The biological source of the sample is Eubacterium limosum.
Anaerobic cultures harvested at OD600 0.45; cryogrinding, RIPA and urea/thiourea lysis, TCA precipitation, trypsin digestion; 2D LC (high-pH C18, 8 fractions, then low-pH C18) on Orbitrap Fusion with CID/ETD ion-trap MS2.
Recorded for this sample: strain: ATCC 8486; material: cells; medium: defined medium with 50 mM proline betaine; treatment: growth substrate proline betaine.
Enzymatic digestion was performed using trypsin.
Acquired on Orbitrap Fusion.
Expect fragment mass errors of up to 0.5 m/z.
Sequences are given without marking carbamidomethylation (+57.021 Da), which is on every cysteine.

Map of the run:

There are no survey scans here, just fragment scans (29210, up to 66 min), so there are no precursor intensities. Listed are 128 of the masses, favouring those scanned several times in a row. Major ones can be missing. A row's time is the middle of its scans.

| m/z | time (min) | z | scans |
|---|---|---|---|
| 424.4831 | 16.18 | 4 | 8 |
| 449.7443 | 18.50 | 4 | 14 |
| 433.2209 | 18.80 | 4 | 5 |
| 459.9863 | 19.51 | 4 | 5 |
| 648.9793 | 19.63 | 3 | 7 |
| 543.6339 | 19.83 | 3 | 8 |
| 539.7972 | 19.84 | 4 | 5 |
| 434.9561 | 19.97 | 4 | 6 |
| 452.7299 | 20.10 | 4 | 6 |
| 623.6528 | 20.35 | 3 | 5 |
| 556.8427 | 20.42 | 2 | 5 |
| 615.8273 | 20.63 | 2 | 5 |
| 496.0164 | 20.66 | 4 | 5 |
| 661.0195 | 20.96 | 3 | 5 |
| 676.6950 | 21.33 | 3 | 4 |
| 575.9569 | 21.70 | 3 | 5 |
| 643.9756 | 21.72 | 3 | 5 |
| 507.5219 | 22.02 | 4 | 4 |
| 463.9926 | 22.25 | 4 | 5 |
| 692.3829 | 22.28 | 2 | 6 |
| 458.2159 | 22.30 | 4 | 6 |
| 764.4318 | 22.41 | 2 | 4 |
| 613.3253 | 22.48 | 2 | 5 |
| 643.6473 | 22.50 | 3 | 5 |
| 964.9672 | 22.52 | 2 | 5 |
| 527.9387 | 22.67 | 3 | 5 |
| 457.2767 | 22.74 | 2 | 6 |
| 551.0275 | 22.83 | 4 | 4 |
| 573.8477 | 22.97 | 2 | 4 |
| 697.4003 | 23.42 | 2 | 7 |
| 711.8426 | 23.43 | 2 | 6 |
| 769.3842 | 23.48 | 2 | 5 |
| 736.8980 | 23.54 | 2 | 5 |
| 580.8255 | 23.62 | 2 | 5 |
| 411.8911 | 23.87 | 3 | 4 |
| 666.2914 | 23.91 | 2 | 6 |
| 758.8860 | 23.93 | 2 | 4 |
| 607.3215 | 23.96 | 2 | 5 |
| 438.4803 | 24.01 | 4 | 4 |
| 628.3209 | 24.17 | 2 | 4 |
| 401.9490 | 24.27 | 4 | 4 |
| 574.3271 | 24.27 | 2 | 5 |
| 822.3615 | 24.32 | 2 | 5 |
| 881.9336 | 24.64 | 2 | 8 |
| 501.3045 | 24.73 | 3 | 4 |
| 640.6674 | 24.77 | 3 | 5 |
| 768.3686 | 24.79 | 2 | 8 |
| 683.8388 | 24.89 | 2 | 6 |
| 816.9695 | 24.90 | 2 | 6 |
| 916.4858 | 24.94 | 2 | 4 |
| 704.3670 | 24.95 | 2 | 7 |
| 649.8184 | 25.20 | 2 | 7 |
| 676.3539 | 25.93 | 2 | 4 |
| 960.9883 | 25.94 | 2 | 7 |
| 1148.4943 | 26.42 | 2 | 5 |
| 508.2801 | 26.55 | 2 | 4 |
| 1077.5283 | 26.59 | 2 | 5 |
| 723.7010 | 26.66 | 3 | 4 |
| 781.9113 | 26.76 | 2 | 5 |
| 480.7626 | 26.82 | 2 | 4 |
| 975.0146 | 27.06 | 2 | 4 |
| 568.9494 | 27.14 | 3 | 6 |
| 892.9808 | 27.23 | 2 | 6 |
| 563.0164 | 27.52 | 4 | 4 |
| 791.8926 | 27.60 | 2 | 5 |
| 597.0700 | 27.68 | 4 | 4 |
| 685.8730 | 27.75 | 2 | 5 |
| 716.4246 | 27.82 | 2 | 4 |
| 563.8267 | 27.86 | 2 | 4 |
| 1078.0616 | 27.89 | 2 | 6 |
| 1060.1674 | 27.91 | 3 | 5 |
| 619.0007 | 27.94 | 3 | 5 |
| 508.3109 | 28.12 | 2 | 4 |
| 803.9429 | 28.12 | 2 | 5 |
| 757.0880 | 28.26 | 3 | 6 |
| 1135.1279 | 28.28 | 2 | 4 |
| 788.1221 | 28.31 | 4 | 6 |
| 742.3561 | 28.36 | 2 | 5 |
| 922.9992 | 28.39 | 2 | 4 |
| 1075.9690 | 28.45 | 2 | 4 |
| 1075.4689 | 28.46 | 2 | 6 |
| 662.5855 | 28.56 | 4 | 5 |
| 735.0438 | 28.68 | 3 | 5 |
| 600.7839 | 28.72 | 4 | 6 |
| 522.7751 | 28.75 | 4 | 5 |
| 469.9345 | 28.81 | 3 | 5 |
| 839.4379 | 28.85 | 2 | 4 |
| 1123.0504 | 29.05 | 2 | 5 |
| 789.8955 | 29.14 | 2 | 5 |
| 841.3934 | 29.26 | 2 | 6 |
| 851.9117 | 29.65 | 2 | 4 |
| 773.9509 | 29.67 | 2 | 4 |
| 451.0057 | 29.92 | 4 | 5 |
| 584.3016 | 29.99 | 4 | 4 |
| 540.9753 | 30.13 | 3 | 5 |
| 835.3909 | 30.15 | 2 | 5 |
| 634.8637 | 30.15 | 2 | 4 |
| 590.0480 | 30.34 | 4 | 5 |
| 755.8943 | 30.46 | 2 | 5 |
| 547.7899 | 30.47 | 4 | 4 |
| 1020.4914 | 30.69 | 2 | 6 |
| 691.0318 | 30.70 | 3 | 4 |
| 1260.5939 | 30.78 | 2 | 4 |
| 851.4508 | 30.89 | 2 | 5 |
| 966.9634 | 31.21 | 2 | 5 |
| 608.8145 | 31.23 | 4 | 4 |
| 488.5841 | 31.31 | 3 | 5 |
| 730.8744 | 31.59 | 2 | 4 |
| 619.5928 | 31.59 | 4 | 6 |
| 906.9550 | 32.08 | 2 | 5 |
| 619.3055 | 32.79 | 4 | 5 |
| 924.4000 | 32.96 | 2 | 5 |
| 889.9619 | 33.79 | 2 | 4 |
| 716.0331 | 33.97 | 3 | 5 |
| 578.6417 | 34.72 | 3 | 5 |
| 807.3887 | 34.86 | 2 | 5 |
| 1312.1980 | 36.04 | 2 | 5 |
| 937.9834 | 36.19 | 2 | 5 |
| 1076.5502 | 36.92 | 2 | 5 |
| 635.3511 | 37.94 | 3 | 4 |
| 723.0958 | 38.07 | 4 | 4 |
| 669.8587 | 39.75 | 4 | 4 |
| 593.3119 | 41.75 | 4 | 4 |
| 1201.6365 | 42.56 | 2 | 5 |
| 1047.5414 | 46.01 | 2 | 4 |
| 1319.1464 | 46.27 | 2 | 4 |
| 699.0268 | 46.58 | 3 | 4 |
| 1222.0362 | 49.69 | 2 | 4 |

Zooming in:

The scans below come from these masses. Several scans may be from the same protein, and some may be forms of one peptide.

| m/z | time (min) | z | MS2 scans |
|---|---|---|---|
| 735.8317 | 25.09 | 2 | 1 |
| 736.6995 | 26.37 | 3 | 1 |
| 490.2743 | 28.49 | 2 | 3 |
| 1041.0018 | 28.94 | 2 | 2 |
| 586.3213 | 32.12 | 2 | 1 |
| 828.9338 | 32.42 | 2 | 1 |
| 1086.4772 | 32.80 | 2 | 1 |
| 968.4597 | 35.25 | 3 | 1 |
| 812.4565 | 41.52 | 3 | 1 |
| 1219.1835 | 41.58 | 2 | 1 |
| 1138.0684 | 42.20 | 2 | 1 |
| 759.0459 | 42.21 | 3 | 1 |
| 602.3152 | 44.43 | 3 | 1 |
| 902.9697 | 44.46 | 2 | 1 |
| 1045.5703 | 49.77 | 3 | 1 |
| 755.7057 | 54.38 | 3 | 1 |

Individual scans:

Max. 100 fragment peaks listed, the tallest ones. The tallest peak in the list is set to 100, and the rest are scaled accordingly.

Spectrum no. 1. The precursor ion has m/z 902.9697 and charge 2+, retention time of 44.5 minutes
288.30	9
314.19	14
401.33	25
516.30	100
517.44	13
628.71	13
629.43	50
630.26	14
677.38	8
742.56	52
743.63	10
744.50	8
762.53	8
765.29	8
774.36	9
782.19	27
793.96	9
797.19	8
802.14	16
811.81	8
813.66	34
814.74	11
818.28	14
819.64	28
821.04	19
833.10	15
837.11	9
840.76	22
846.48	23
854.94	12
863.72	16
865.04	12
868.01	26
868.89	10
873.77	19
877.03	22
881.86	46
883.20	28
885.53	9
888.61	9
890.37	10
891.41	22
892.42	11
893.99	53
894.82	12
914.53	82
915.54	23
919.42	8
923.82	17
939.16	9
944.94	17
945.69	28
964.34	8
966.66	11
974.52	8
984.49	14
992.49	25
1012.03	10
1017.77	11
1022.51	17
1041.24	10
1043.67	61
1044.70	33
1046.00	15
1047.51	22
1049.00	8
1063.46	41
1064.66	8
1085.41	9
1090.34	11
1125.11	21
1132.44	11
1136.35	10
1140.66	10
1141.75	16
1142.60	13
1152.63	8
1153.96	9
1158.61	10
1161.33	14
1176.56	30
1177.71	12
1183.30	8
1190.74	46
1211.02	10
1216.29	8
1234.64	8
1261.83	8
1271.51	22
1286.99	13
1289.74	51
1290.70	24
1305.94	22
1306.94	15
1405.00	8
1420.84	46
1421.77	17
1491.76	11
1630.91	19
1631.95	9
Putative peptide: LEAADDFETALIDLLR (confident, 99%)
Source protein: Glutamine synthetase III (B2M23_05635, A0AAC9W2J9)
Annotation: y2 (288.30); y3 (401.33); y4 (516.30); y5 (629.43); y6 (742.56); y7 (813.66); y8 (914.53); y9 (1043.67); y10 (1190.74); y12 (1420.84); y13 (1491.76); y14²⁺ (782.19); y15²⁺ (846.48); b3 (314.19); b7 (762.53); b8 (891.41); b9 (992.49); b10 (1063.46); b11 (1176.56); b12 (1289.74); b15 (1630.91); b9-H2O (974.52); b11-H2O (1158.61); a12 (1261.83); parent-H2O²⁺ (893.99); y4 isotope (517.44); y5 isotope (630.26); y6 isotope (743.63); y7 isotope (814.74); b8 isotope (892.42); y8 isotope (915.54); y9 isotope (1044.70); b11 isotope (1177.71); b12 isotope (1290.70); y12 isotope (1421.77); b15 isotope (1631.95)

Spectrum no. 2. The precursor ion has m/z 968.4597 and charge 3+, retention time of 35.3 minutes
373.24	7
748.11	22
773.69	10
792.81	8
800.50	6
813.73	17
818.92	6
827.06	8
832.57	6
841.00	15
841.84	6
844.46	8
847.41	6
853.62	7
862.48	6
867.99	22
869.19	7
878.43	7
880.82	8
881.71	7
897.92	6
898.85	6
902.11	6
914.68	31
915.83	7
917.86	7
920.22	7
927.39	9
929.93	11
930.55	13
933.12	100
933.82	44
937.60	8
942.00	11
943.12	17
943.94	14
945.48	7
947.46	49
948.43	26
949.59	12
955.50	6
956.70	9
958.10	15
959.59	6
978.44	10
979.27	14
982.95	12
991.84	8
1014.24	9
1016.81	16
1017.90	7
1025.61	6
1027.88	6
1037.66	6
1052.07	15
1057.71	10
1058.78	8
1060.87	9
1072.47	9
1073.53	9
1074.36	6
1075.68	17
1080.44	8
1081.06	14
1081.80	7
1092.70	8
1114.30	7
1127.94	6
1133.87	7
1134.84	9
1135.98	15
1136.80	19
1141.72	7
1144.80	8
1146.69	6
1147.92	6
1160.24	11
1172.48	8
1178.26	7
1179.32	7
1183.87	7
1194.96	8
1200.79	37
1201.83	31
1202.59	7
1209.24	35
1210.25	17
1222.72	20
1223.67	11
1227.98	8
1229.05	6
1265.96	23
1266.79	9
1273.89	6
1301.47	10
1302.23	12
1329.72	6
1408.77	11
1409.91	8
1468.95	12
Putative peptide: DWALEQGATHFTHWFQPMTGITAEK isolated at M+1 (confident, 99%)
Source protein: Glutamine synthetase III (B2M23_05635, A0AAC9W2J9)
Annotation: y9 (947.46); y10 (1075.68); y11 (1222.72); y12 (1408.77); y13²⁺ (773.69); y17²⁺ (1016.81); y18²⁺ (1052.07); y20²⁺ (1144.80); y21²⁺ (1209.24); y22²⁺ (1265.96); y23²⁺ (1301.47); y23³⁺ (867.99); b3 (373.24); b7 (800.50); b13²⁺ (748.11); b14²⁺ (841.00); b15²⁺ (914.68); b16²⁺ (978.44); y9-NH3 (930.55); y10-H2O (1057.71); b9-NH3 (955.50); y9 isotope (948.43); y10-H2O isotope (1058.78); y11 isotope (1223.67); y12 isotope (1409.91)

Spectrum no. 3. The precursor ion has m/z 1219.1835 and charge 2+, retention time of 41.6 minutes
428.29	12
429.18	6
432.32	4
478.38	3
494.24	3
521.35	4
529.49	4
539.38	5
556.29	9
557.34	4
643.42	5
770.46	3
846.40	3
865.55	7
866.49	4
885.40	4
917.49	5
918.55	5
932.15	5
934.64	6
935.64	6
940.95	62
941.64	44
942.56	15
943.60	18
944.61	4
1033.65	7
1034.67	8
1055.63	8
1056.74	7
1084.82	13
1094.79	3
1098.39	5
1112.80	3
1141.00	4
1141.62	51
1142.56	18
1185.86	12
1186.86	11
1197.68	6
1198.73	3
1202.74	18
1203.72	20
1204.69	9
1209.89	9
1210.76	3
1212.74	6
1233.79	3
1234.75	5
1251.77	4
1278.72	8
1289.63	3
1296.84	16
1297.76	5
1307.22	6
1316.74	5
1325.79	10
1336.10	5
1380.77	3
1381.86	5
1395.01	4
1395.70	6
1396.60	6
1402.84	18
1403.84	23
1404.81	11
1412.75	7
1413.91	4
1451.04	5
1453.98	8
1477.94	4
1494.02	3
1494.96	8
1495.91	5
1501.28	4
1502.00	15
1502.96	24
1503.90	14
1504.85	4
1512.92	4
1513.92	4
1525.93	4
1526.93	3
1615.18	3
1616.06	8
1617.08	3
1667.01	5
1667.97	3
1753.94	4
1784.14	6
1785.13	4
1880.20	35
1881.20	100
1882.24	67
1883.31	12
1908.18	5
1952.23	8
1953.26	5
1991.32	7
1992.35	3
Putative peptide: LGAN[Deamidated]EAPPAIVSIFLGDQLTPALK isolated at M+1 (fairly confident, 90%)
Source protein: Glutamine synthetase III (B2M23_05635, A0AAC9W2J9)
Annotation: y4 (428.29); y7 (770.46); y9 (942.56); y10 (1055.63); y11 (1202.74); y13 (1402.84); y14 (1502.00); y18 (1880.20); y18²⁺ (940.95); b6 (557.34); b11 (1034.67); b13 (1234.75); b14 (1381.86); b15 (1494.96); b17 (1667.01); b19 (1908.18); b6-H2O (539.38); b10-H2O (917.49); b10-NH3 (918.55); parent-H2O²⁺ (1209.89); y10 isotope (1056.74); b15 isotope (1495.91)

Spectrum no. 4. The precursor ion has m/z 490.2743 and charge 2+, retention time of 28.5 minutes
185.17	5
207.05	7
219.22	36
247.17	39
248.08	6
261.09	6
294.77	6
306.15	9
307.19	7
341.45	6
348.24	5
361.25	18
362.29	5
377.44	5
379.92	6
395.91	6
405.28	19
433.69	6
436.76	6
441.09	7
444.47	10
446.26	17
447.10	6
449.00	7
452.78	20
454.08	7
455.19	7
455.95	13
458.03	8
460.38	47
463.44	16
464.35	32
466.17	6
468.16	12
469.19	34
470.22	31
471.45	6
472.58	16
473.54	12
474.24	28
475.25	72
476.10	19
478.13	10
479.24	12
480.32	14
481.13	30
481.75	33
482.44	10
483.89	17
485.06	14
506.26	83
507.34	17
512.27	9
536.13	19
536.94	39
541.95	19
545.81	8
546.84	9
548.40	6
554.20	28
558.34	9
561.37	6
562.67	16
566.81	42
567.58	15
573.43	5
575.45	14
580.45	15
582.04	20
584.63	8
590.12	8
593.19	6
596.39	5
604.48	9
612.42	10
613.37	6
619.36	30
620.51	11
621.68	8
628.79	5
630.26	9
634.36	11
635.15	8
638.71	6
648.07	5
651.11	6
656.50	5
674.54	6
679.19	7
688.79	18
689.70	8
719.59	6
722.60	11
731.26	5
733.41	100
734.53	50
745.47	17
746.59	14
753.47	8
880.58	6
Putative peptide: VFNITVMR (confident, 98%)
Source protein: Glutamine synthetase III (B2M23_05635, A0AAC9W2J9)
Annotation: y2 (306.15); y3 (405.28); y4 (506.26); y5 (619.36); y6 (733.41); b2 (247.17); b3 (361.25); b4 (474.24); b5 (575.45); b6 (674.54); b5-NH3 (558.34); a2 (219.22); parent-H2O²⁺ (481.75); b3 isotope (362.29); y4 isotope (507.34); y5 isotope (620.51); y6 isotope (734.53)

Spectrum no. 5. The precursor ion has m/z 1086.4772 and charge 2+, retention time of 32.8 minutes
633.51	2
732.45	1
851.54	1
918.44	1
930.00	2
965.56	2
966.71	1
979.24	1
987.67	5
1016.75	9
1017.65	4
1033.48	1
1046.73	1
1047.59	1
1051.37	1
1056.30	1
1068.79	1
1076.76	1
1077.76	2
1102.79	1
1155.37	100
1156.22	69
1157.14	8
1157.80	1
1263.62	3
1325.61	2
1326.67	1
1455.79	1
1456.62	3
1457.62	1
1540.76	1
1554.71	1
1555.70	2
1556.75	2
Putative peptide: VVFN[Deamidated]GNNYSEEWVEEAER (leaning, 70%) or VVFNGN[Deamidated]NYSEEWVEEAER (doubtful, 15%)
Positional isomers that this scan does not fully resolve.
Source protein: Glutamine synthetase III (B2M23_05635, A0AAC9W2J9)
Annotation (first sequence): y5 (633.51); y10 (1263.62); y16²⁺ (987.67); parent-H2O²⁺ (1077.76)

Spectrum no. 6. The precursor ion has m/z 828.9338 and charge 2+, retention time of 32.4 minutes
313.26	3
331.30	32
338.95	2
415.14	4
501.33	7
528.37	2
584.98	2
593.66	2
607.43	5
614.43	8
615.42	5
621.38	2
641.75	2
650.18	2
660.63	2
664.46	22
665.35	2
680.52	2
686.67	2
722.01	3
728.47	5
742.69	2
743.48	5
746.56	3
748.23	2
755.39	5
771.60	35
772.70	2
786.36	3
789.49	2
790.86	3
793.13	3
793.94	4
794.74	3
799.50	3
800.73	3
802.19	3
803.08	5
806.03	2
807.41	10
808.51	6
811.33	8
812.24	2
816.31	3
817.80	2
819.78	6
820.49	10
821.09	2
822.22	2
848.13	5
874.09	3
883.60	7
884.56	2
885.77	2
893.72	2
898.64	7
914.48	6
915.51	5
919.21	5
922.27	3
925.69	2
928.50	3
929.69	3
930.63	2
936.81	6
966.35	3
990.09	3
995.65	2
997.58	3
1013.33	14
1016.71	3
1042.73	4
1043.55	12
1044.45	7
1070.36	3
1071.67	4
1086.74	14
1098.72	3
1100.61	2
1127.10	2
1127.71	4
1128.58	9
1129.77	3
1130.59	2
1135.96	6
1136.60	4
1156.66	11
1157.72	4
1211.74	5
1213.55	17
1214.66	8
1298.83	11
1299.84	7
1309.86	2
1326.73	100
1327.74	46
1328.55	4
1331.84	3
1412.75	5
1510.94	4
Putative peptide: DVDRELWELGIPSK (confident, 99%)
Source protein: Glutamine synthetase III (B2M23_05635, A0AAC9W2J9)
Annotation: y3 (331.30); y5 (501.33); y6 (614.43); y7 (743.48); y9 (1042.73); y11 (1327.74); y11²⁺ (664.46); y13²⁺ (771.60); b6 (728.47); b7 (914.48); b8 (1043.55); b9 (1156.66); b10 (1213.55); b11 (1326.73); b13 (1510.94); y3-H2O (313.26); y11-H2O (1309.86); a9 (1128.58); b8 isotope (1044.45); b9 isotope (1157.72); b10 isotope (1214.66); y11 isotope (1328.55)

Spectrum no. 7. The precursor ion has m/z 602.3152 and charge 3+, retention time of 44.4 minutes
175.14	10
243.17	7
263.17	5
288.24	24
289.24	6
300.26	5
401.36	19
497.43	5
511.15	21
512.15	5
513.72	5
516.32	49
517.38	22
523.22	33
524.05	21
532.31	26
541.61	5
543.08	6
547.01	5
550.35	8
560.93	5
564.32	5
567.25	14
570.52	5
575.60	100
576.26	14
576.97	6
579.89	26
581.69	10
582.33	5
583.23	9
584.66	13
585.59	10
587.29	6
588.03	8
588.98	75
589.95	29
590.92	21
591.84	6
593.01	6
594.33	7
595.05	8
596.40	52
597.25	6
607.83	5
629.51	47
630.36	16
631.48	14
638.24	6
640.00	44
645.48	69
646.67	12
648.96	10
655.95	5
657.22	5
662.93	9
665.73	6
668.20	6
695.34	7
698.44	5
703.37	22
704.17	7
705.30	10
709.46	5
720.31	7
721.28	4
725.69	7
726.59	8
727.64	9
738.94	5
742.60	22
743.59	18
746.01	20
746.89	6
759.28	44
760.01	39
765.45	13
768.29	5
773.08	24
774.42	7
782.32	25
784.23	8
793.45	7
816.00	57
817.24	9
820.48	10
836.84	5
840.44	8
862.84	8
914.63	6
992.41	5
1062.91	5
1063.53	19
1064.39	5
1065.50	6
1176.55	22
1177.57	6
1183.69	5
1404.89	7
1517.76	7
The same neutral mass as scan 1, at another charge and at about the same time. Shared peaks include that scan's b11, y2, y3, y4, y5, y6, y8 and y14²⁺.
Putative peptide: LEAADDFETALIDLLR (confident, 99%)
Source protein: Glutamine synthetase III (B2M23_05635, A0AAC9W2J9)
Annotation: y1 (175.14); y2 (288.24); y3 (401.36); y4 (516.32); y5 (629.51); y6 (742.60); y8 (914.63); y14²⁺ (782.32); b2 (243.17); b9 (992.41); b10 (1063.53); b10²⁺ (532.31); b11 (1176.55); b11²⁺ (588.98); b12²⁺ (645.48); b14 (1517.76); b14²⁺ (759.28); b15²⁺ (816.00); y14-H2O²⁺ (773.08); b10-H2O²⁺ (523.22); b11-H2O²⁺ (579.89); y4 isotope (517.38); y5 isotope (630.36); b10 isotope (1064.39); b11 isotope (1177.57)

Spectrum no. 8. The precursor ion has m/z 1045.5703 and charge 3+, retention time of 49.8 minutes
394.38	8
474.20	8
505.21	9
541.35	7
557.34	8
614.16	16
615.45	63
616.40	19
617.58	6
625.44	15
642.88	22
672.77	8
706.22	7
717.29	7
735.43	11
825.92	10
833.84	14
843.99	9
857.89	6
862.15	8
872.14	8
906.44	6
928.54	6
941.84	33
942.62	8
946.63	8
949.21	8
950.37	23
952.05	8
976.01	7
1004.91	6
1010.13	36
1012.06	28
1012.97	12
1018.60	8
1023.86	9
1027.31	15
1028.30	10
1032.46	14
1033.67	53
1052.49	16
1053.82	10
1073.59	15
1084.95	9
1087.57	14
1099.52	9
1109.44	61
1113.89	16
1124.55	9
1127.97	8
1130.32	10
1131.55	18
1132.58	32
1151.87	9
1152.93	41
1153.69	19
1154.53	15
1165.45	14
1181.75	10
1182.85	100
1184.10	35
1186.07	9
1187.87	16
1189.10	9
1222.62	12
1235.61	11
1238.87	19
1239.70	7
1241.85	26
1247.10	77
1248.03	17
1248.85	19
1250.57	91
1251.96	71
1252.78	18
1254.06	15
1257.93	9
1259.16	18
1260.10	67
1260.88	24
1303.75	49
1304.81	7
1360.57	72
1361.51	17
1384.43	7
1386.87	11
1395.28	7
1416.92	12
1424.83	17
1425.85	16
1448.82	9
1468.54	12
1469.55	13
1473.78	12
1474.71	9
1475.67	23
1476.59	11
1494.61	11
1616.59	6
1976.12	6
Putative peptide: TPSENLQFLTFLVAVIEAVDRYPELLR isolated at M+1 (confident, 98%)
Source protein: Glutamine synthetase III (B2M23_05635, A0AAC9W2J9)
Annotation: y7 (946.63); y12 (1473.78); y15²⁺ (872.14); y18²⁺ (1052.49); y19²⁺ (1109.44); y20²⁺ (1182.85); y21²⁺ (1247.10); y24²⁺ (1424.83); y24³⁺ (950.37); y25²⁺ (1468.54); b10 (1131.55); b17²⁺ (952.05); b22²⁺ (1254.06); y11 or y23²⁺ (1360.57); y12 isotope (1474.71)

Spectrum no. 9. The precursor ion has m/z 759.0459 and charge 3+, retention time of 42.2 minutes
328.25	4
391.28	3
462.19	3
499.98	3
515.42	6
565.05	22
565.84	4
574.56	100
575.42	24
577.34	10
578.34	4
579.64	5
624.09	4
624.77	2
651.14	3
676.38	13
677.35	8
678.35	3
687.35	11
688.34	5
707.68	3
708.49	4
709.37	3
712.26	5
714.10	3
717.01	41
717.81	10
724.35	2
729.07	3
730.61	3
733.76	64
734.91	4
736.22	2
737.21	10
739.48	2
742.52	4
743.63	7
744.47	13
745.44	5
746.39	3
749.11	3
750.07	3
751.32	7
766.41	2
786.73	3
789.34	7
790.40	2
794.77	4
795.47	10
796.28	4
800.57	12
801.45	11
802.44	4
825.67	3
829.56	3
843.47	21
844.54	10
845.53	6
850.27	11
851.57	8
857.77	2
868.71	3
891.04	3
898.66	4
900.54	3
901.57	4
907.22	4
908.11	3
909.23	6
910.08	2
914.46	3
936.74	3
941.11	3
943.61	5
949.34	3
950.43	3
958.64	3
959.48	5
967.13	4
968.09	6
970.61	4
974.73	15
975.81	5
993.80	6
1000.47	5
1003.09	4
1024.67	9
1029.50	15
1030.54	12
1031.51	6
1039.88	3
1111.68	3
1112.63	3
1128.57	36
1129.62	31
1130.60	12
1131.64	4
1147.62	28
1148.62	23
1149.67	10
Putative peptide: DLVMDLGVDAVPNFIVDATDR (confident, 99%)
Source protein: Glutamine synthetase III (B2M23_05635, A0AAC9W2J9)
Annotation: y3 (391.28); y4 (462.19); y5 (577.34); y6 (676.38); y10 (1147.62); y10²⁺ (574.56); y13²⁺ (717.01); y14²⁺ (766.41); y18²⁺ (974.73); b3 (328.25); b6 (687.35); b7 (744.47); b8 (843.47); b10 (1029.50); b11 (1128.57); b11²⁺ (565.05); b15²⁺ (800.57); b16²⁺ (850.27); y5 isotope (578.34); b6 isotope (688.34); b7 isotope (745.44); b8 isotope (844.54); b10 isotope (1030.54); b11 isotope (1129.62); y10 isotope (1148.62)

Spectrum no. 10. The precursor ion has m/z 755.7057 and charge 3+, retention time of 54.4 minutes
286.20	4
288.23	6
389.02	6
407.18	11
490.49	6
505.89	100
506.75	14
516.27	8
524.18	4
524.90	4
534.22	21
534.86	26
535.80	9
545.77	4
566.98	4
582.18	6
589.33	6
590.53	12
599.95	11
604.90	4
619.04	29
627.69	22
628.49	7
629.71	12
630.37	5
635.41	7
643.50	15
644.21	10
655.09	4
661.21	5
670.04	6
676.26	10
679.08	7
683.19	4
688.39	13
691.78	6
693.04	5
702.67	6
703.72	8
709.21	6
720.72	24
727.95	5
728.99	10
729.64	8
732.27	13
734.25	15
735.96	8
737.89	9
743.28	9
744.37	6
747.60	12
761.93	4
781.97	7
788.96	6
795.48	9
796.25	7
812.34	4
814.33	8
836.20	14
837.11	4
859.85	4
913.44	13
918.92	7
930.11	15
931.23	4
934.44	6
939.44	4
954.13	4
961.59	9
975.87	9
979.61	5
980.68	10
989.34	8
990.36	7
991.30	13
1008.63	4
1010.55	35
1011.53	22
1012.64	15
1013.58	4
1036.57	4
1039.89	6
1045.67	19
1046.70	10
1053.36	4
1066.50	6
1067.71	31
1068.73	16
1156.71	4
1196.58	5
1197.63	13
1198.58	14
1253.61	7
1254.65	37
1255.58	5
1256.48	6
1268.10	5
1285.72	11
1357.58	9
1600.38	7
Putative peptide: unassigned

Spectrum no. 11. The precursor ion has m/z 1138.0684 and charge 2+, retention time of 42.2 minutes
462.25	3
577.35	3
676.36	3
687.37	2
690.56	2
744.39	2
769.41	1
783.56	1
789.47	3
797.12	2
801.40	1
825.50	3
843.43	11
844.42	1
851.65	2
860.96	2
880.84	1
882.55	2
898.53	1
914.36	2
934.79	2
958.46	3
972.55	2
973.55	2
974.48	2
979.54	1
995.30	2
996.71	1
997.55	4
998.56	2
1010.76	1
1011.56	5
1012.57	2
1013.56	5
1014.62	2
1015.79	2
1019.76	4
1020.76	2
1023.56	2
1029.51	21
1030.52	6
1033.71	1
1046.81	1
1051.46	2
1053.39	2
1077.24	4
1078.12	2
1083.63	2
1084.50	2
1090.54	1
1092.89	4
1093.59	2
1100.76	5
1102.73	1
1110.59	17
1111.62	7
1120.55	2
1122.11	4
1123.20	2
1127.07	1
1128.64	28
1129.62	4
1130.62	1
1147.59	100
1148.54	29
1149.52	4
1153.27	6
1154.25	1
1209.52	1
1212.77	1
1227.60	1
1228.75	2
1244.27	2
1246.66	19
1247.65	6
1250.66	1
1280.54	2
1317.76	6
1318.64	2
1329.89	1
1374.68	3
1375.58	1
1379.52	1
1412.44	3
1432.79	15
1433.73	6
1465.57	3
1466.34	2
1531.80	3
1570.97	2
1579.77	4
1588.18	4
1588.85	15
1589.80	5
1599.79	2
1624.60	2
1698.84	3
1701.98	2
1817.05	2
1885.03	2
Same neutral mass as scan 9, at another charge and at about the same time. The peaks in common include scan 9's b8, b10, b11, y4, y5, y6, y10 and y18²⁺.
Putative peptide: DLVMDLGVDAVPNFIVDATDR (confident, 99%)
Source protein: Glutamine synthetase III (B2M23_05635, A0AAC9W2J9)
Annotation: y4 (462.25); y5 (577.35); y6 (676.36); y7 (789.47); y10 (1147.59); y11 (1246.66); y12 (1317.76); y13 (1432.79); y14 (1531.80); y15 (1588.85); y16 (1701.98); y18²⁺ (974.48); b8 (843.43); b9 (958.46); b10 (1029.51); b11 (1128.64); b16 (1698.84); b18 (1885.03); b8-H2O (825.50); b10-H2O (1011.56); b11-H2O (1110.59); b8 isotope (844.42); b10-H2O isotope (1012.57); b10 isotope (1030.52); b11-H2O isotope (1111.62); y10 isotope (1148.54); y11 isotope (1247.65); y12 isotope (1318.64); y13 isotope (1433.73); y15 isotope (1589.80)

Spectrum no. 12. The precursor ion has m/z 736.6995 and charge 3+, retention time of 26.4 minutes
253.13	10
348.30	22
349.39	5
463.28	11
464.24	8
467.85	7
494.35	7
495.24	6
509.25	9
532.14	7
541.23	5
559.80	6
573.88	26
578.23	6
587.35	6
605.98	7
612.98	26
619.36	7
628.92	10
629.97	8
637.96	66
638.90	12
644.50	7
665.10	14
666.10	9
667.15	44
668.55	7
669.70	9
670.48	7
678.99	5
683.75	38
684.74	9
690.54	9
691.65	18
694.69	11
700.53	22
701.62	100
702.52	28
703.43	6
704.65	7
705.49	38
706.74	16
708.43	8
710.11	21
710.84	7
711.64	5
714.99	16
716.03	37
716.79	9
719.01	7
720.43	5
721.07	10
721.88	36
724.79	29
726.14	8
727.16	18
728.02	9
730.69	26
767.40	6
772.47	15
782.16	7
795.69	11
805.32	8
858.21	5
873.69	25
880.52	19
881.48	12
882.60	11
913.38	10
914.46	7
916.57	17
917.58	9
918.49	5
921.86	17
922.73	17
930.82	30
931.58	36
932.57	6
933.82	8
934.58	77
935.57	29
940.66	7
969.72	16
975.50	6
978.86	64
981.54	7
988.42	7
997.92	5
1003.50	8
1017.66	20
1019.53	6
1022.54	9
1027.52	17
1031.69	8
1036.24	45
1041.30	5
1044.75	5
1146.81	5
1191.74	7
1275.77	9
Putative peptide: HDLQCLLHEKPFAGVN[Deamidated]GSGK (fairly confident, 95%)
Source protein: Glutamine synthetase III (B2M23_05635, A0AAC9W2J9)
Annotation: y4 (348.30); y5 (463.28); y7 (619.36); y8 (690.54); y10 (934.58); y10²⁺ (467.85); y11²⁺ (532.14); y12 (1191.74); y13²⁺ (665.10); y16²⁺ (858.21); y18²⁺ (978.86); y19²⁺ (1036.24); b2 (253.13); b4 (494.35); b6 (767.40); b7 (880.52); b8 (1017.66); b8²⁺ (509.25); b9 (1146.81); b9²⁺ (573.88); b10²⁺ (637.96); b13²⁺ (795.69); b15²⁺ (873.69); b19²⁺ (1031.69); b10-H2O²⁺ (628.92); b7 isotope (881.48); y10 isotope (935.57)

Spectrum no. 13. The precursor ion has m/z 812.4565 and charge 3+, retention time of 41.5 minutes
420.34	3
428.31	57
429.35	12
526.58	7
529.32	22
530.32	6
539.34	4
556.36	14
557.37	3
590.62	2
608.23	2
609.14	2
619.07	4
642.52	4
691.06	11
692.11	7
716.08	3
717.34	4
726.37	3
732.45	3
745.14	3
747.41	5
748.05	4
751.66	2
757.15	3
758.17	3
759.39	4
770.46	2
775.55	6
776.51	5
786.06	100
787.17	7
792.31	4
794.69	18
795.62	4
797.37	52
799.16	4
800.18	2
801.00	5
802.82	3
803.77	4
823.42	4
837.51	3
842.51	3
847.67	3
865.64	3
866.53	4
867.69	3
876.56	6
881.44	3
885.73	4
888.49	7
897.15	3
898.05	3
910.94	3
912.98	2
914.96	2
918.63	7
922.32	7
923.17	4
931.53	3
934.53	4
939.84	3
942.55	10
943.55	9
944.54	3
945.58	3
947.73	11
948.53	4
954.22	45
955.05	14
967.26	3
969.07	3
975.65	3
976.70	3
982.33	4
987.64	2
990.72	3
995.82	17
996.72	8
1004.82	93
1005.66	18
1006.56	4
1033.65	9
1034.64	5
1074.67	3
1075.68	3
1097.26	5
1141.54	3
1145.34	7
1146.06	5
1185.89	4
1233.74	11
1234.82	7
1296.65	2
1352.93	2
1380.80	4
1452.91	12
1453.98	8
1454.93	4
Putative peptide: LGANEAPPAIVSIFLGDQLTPALK (confident, 99%)
Source protein: Glutamine synthetase III (B2M23_05635, A0AAC9W2J9)
Annotation: y4 (428.31); y5 (529.32); y6 (642.52); y7 (770.46); y9 (942.55); b6 (556.36); b10 (934.53); b11 (1033.65); b13 (1233.74); b14 (1380.80); b14²⁺ (691.06); b19²⁺ (954.22); b20²⁺ (1004.82); b8-H2O (732.45); b20-H2O²⁺ (995.82); y4 isotope (429.35); y5 isotope (530.32); b6 isotope (557.37); b11 isotope (1034.64); b13 isotope (1234.82)

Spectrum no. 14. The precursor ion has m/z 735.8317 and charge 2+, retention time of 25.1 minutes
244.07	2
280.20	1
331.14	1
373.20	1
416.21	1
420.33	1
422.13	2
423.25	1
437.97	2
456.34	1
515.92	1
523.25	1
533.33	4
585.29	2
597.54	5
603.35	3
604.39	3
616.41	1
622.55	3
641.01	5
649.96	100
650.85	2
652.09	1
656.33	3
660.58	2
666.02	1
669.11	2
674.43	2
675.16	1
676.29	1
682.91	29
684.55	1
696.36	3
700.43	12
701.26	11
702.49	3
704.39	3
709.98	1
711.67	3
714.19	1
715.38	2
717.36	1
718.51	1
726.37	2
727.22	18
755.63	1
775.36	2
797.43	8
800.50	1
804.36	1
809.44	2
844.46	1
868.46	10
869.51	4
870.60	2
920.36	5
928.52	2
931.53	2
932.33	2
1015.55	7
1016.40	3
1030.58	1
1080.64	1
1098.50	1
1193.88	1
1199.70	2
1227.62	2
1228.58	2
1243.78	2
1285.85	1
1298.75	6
Putative peptide: ATPDAFATYCEPK (confident, 99%)
Source protein: Glutamine synthetase III (B2M23_05635, A0AAC9W2J9)
Annotation: y4 (533.33); y5 (696.36); y6 (797.43); y7 (868.46); y8 (1015.55); y11 (1298.75); y11²⁺ (649.96); y12²⁺ (700.43); b6 (603.35); y11-H2O²⁺ (641.01); b7-H2O (656.33); b9-H2O (920.36); parent-H2O²⁺ (727.22); y7 isotope (869.51); y8 isotope (1016.40)

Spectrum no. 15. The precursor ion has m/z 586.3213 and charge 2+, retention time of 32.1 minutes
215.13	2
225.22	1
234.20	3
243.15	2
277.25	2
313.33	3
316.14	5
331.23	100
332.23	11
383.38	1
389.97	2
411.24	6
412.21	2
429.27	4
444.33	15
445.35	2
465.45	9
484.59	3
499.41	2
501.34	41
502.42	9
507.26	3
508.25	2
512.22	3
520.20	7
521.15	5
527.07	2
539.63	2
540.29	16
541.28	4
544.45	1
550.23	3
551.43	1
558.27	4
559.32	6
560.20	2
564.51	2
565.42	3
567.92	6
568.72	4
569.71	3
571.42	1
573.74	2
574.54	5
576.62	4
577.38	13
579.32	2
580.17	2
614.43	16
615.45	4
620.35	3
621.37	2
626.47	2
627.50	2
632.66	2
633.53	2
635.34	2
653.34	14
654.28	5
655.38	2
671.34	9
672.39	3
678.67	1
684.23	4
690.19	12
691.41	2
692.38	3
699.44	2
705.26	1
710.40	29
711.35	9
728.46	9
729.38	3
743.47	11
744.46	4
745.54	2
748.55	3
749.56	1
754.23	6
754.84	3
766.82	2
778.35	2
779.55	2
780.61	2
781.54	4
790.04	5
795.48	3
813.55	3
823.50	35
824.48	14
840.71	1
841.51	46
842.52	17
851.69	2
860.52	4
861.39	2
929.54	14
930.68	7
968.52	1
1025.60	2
Compared with scan 6, this peptide measures about 485.23 Da lighter. Recurring here: that scan's y3, y5, y6 and y7. Shifted by that mass: scan 6's b6 to 243.15 (b2 here), b7 to 429.27 (b3 here), b8 to 558.27 (b4 here), b9 to 671.34 (b5 here), b10 to 728.46 (b6 here).
Putative peptide: ELWELGIPSK (confident, 99%)
Source protein: Glutamine synthetase III (B2M23_05635, A0AAC9W2J9)
Annotation: y2 (234.20); y3 (331.23); y4 (444.33); y5 (501.34); y6 (614.43); y7 (743.47); y8 (929.54); y8²⁺ (465.45); b2 (243.15); b3 (429.27); b4 (558.27); b5 (671.34); b6 (728.46); b7 (841.51); b3-H2O (411.24); b4-H2O (540.29); b5-H2O (653.34); b6-H2O (710.40); b7-H2O (823.50); parent-H2O²⁺ (577.38); b3-H2O isotope (412.21); y4 isotope (445.35); y5 isotope (502.42); y6 isotope (615.45); b5-H2O isotope (654.28); b5 isotope (672.39); b6-H2O isotope (711.35); b6 isotope (729.38); y7 isotope (744.46); b7-H2O isotope (824.48); b7 isotope (842.52); y8 isotope (930.68)

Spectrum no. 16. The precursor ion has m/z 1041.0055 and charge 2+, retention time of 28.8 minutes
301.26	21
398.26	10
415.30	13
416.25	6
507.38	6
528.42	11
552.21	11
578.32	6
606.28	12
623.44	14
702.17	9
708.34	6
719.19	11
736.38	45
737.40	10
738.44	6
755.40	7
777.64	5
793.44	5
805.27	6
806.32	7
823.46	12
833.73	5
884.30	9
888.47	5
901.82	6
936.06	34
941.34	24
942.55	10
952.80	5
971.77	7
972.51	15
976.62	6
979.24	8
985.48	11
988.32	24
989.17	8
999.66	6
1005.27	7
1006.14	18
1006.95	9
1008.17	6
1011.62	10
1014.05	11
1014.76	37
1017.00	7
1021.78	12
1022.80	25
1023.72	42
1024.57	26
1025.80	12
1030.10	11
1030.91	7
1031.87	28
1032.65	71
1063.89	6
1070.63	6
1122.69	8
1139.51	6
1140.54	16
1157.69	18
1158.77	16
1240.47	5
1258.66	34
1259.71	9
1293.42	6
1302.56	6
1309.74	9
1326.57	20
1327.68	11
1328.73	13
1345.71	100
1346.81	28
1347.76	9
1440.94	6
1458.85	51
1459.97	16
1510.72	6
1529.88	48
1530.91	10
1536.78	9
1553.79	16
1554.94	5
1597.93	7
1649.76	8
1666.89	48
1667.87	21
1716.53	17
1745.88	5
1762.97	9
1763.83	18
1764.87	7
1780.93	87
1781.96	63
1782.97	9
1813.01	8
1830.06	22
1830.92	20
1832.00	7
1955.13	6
Putative peptide: HNNWALSTDTGENLLNPGK (confident, 99%)
Source protein: Glutamine synthetase III (B2M23_05635, A0AAC9W2J9)
Annotation: y3 (301.26); y4 (415.30); y5 (528.42); y7 (755.40); y11 (1157.69); y12 (1258.66); y13 (1345.71); y14 (1458.85); y15 (1529.88); y17 (1830.06); y18²⁺ (972.51); b4 (552.21); b6 (736.38); b7 (823.46); b10 (1140.54); b12 (1326.57); b14 (1553.79); b15 (1666.89); b16 (1780.93); y4-NH3 (398.26); y13-NH3 (1328.73); y14-H2O (1440.94); y17-NH3 (1813.01); b5-NH3 (606.28); b7-NH3 (806.32); b14-NH3 (1536.78); b15-NH3 (1649.76); b16-H2O (1762.97); b16-NH3 (1763.83); a6 (708.34); b5 or y6-H2O (623.44); b6 isotope (737.40); y11 isotope (1158.77); y12 isotope (1259.71); b12 isotope (1327.68); y13 isotope (1346.81); y14 isotope (1459.97); y15 isotope (1530.91); b14 isotope (1554.94); b15 isotope (1667.87); b16-NH3 isotope (1764.87); b16 isotope (1781.96); y17 isotope (1830.92)

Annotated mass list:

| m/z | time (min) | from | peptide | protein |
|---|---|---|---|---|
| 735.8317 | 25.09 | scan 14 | ATPDAFATYCEPK | Glutamine synthetase III (A0AAC9W2J9) |
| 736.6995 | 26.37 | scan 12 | HDLQCLLHEKPFAGVN[Deamidated]GSGK | Glutamine synthetase III (A0AAC9W2J9) |
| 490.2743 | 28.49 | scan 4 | VFNITVMR | Glutamine synthetase III (A0AAC9W2J9) |
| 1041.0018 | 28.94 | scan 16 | HNNWALSTDTGENLLNPGK | Glutamine synthetase III (A0AAC9W2J9) |
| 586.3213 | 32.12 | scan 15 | ELWELGIPSK | Glutamine synthetase III (A0AAC9W2J9) |
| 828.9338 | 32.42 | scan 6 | DVDRELWELGIPSK | Glutamine synthetase III (A0AAC9W2J9) |
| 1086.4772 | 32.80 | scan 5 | VVFN[Deamidated]GNNYSEEWVEEAER (site uncertain) | Glutamine synthetase III (A0AAC9W2J9) |
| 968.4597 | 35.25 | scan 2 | DWALEQGATHFTHWFQPMTGITAEK isolated at M+1 | Glutamine synthetase III (A0AAC9W2J9) |
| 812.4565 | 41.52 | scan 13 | LGANEAPPAIVSIFLGDQLTPALK | Glutamine synthetase III (A0AAC9W2J9) |
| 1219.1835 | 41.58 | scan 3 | LGAN[Deamidated]EAPPAIVSIFLGDQLTPALK isolated at M+1 | Glutamine synthetase III (A0AAC9W2J9) |
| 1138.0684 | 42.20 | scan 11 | DLVMDLGVDAVPNFIVDATDR | Glutamine synthetase III (A0AAC9W2J9) |
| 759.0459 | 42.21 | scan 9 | DLVMDLGVDAVPNFIVDATDR | Glutamine synthetase III (A0AAC9W2J9) |
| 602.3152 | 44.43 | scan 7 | LEAADDFETALIDLLR | Glutamine synthetase III (A0AAC9W2J9) |
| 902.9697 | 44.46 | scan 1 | LEAADDFETALIDLLR | Glutamine synthetase III (A0AAC9W2J9) |
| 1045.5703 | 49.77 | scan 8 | TPSENLQFLTFLVAVIEAVDRYPELLR isolated at M+1 | Glutamine synthetase III (A0AAC9W2J9) |
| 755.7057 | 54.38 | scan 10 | unlabelled | - |

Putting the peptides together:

- Scans 1, 2, 3, 4, 5, 6, 7, 8, 9, 11, 12, 13, 14, 15 and 16: 12 peptides of Glutamine synthetase III (B2M23_05635, A0AAC9W2J9). These scans cover residues 22-29, 64-88, 256-269, 310-375, 387-410, 423-443, 489-504, 513-530 and 538-550 of its 706 residues.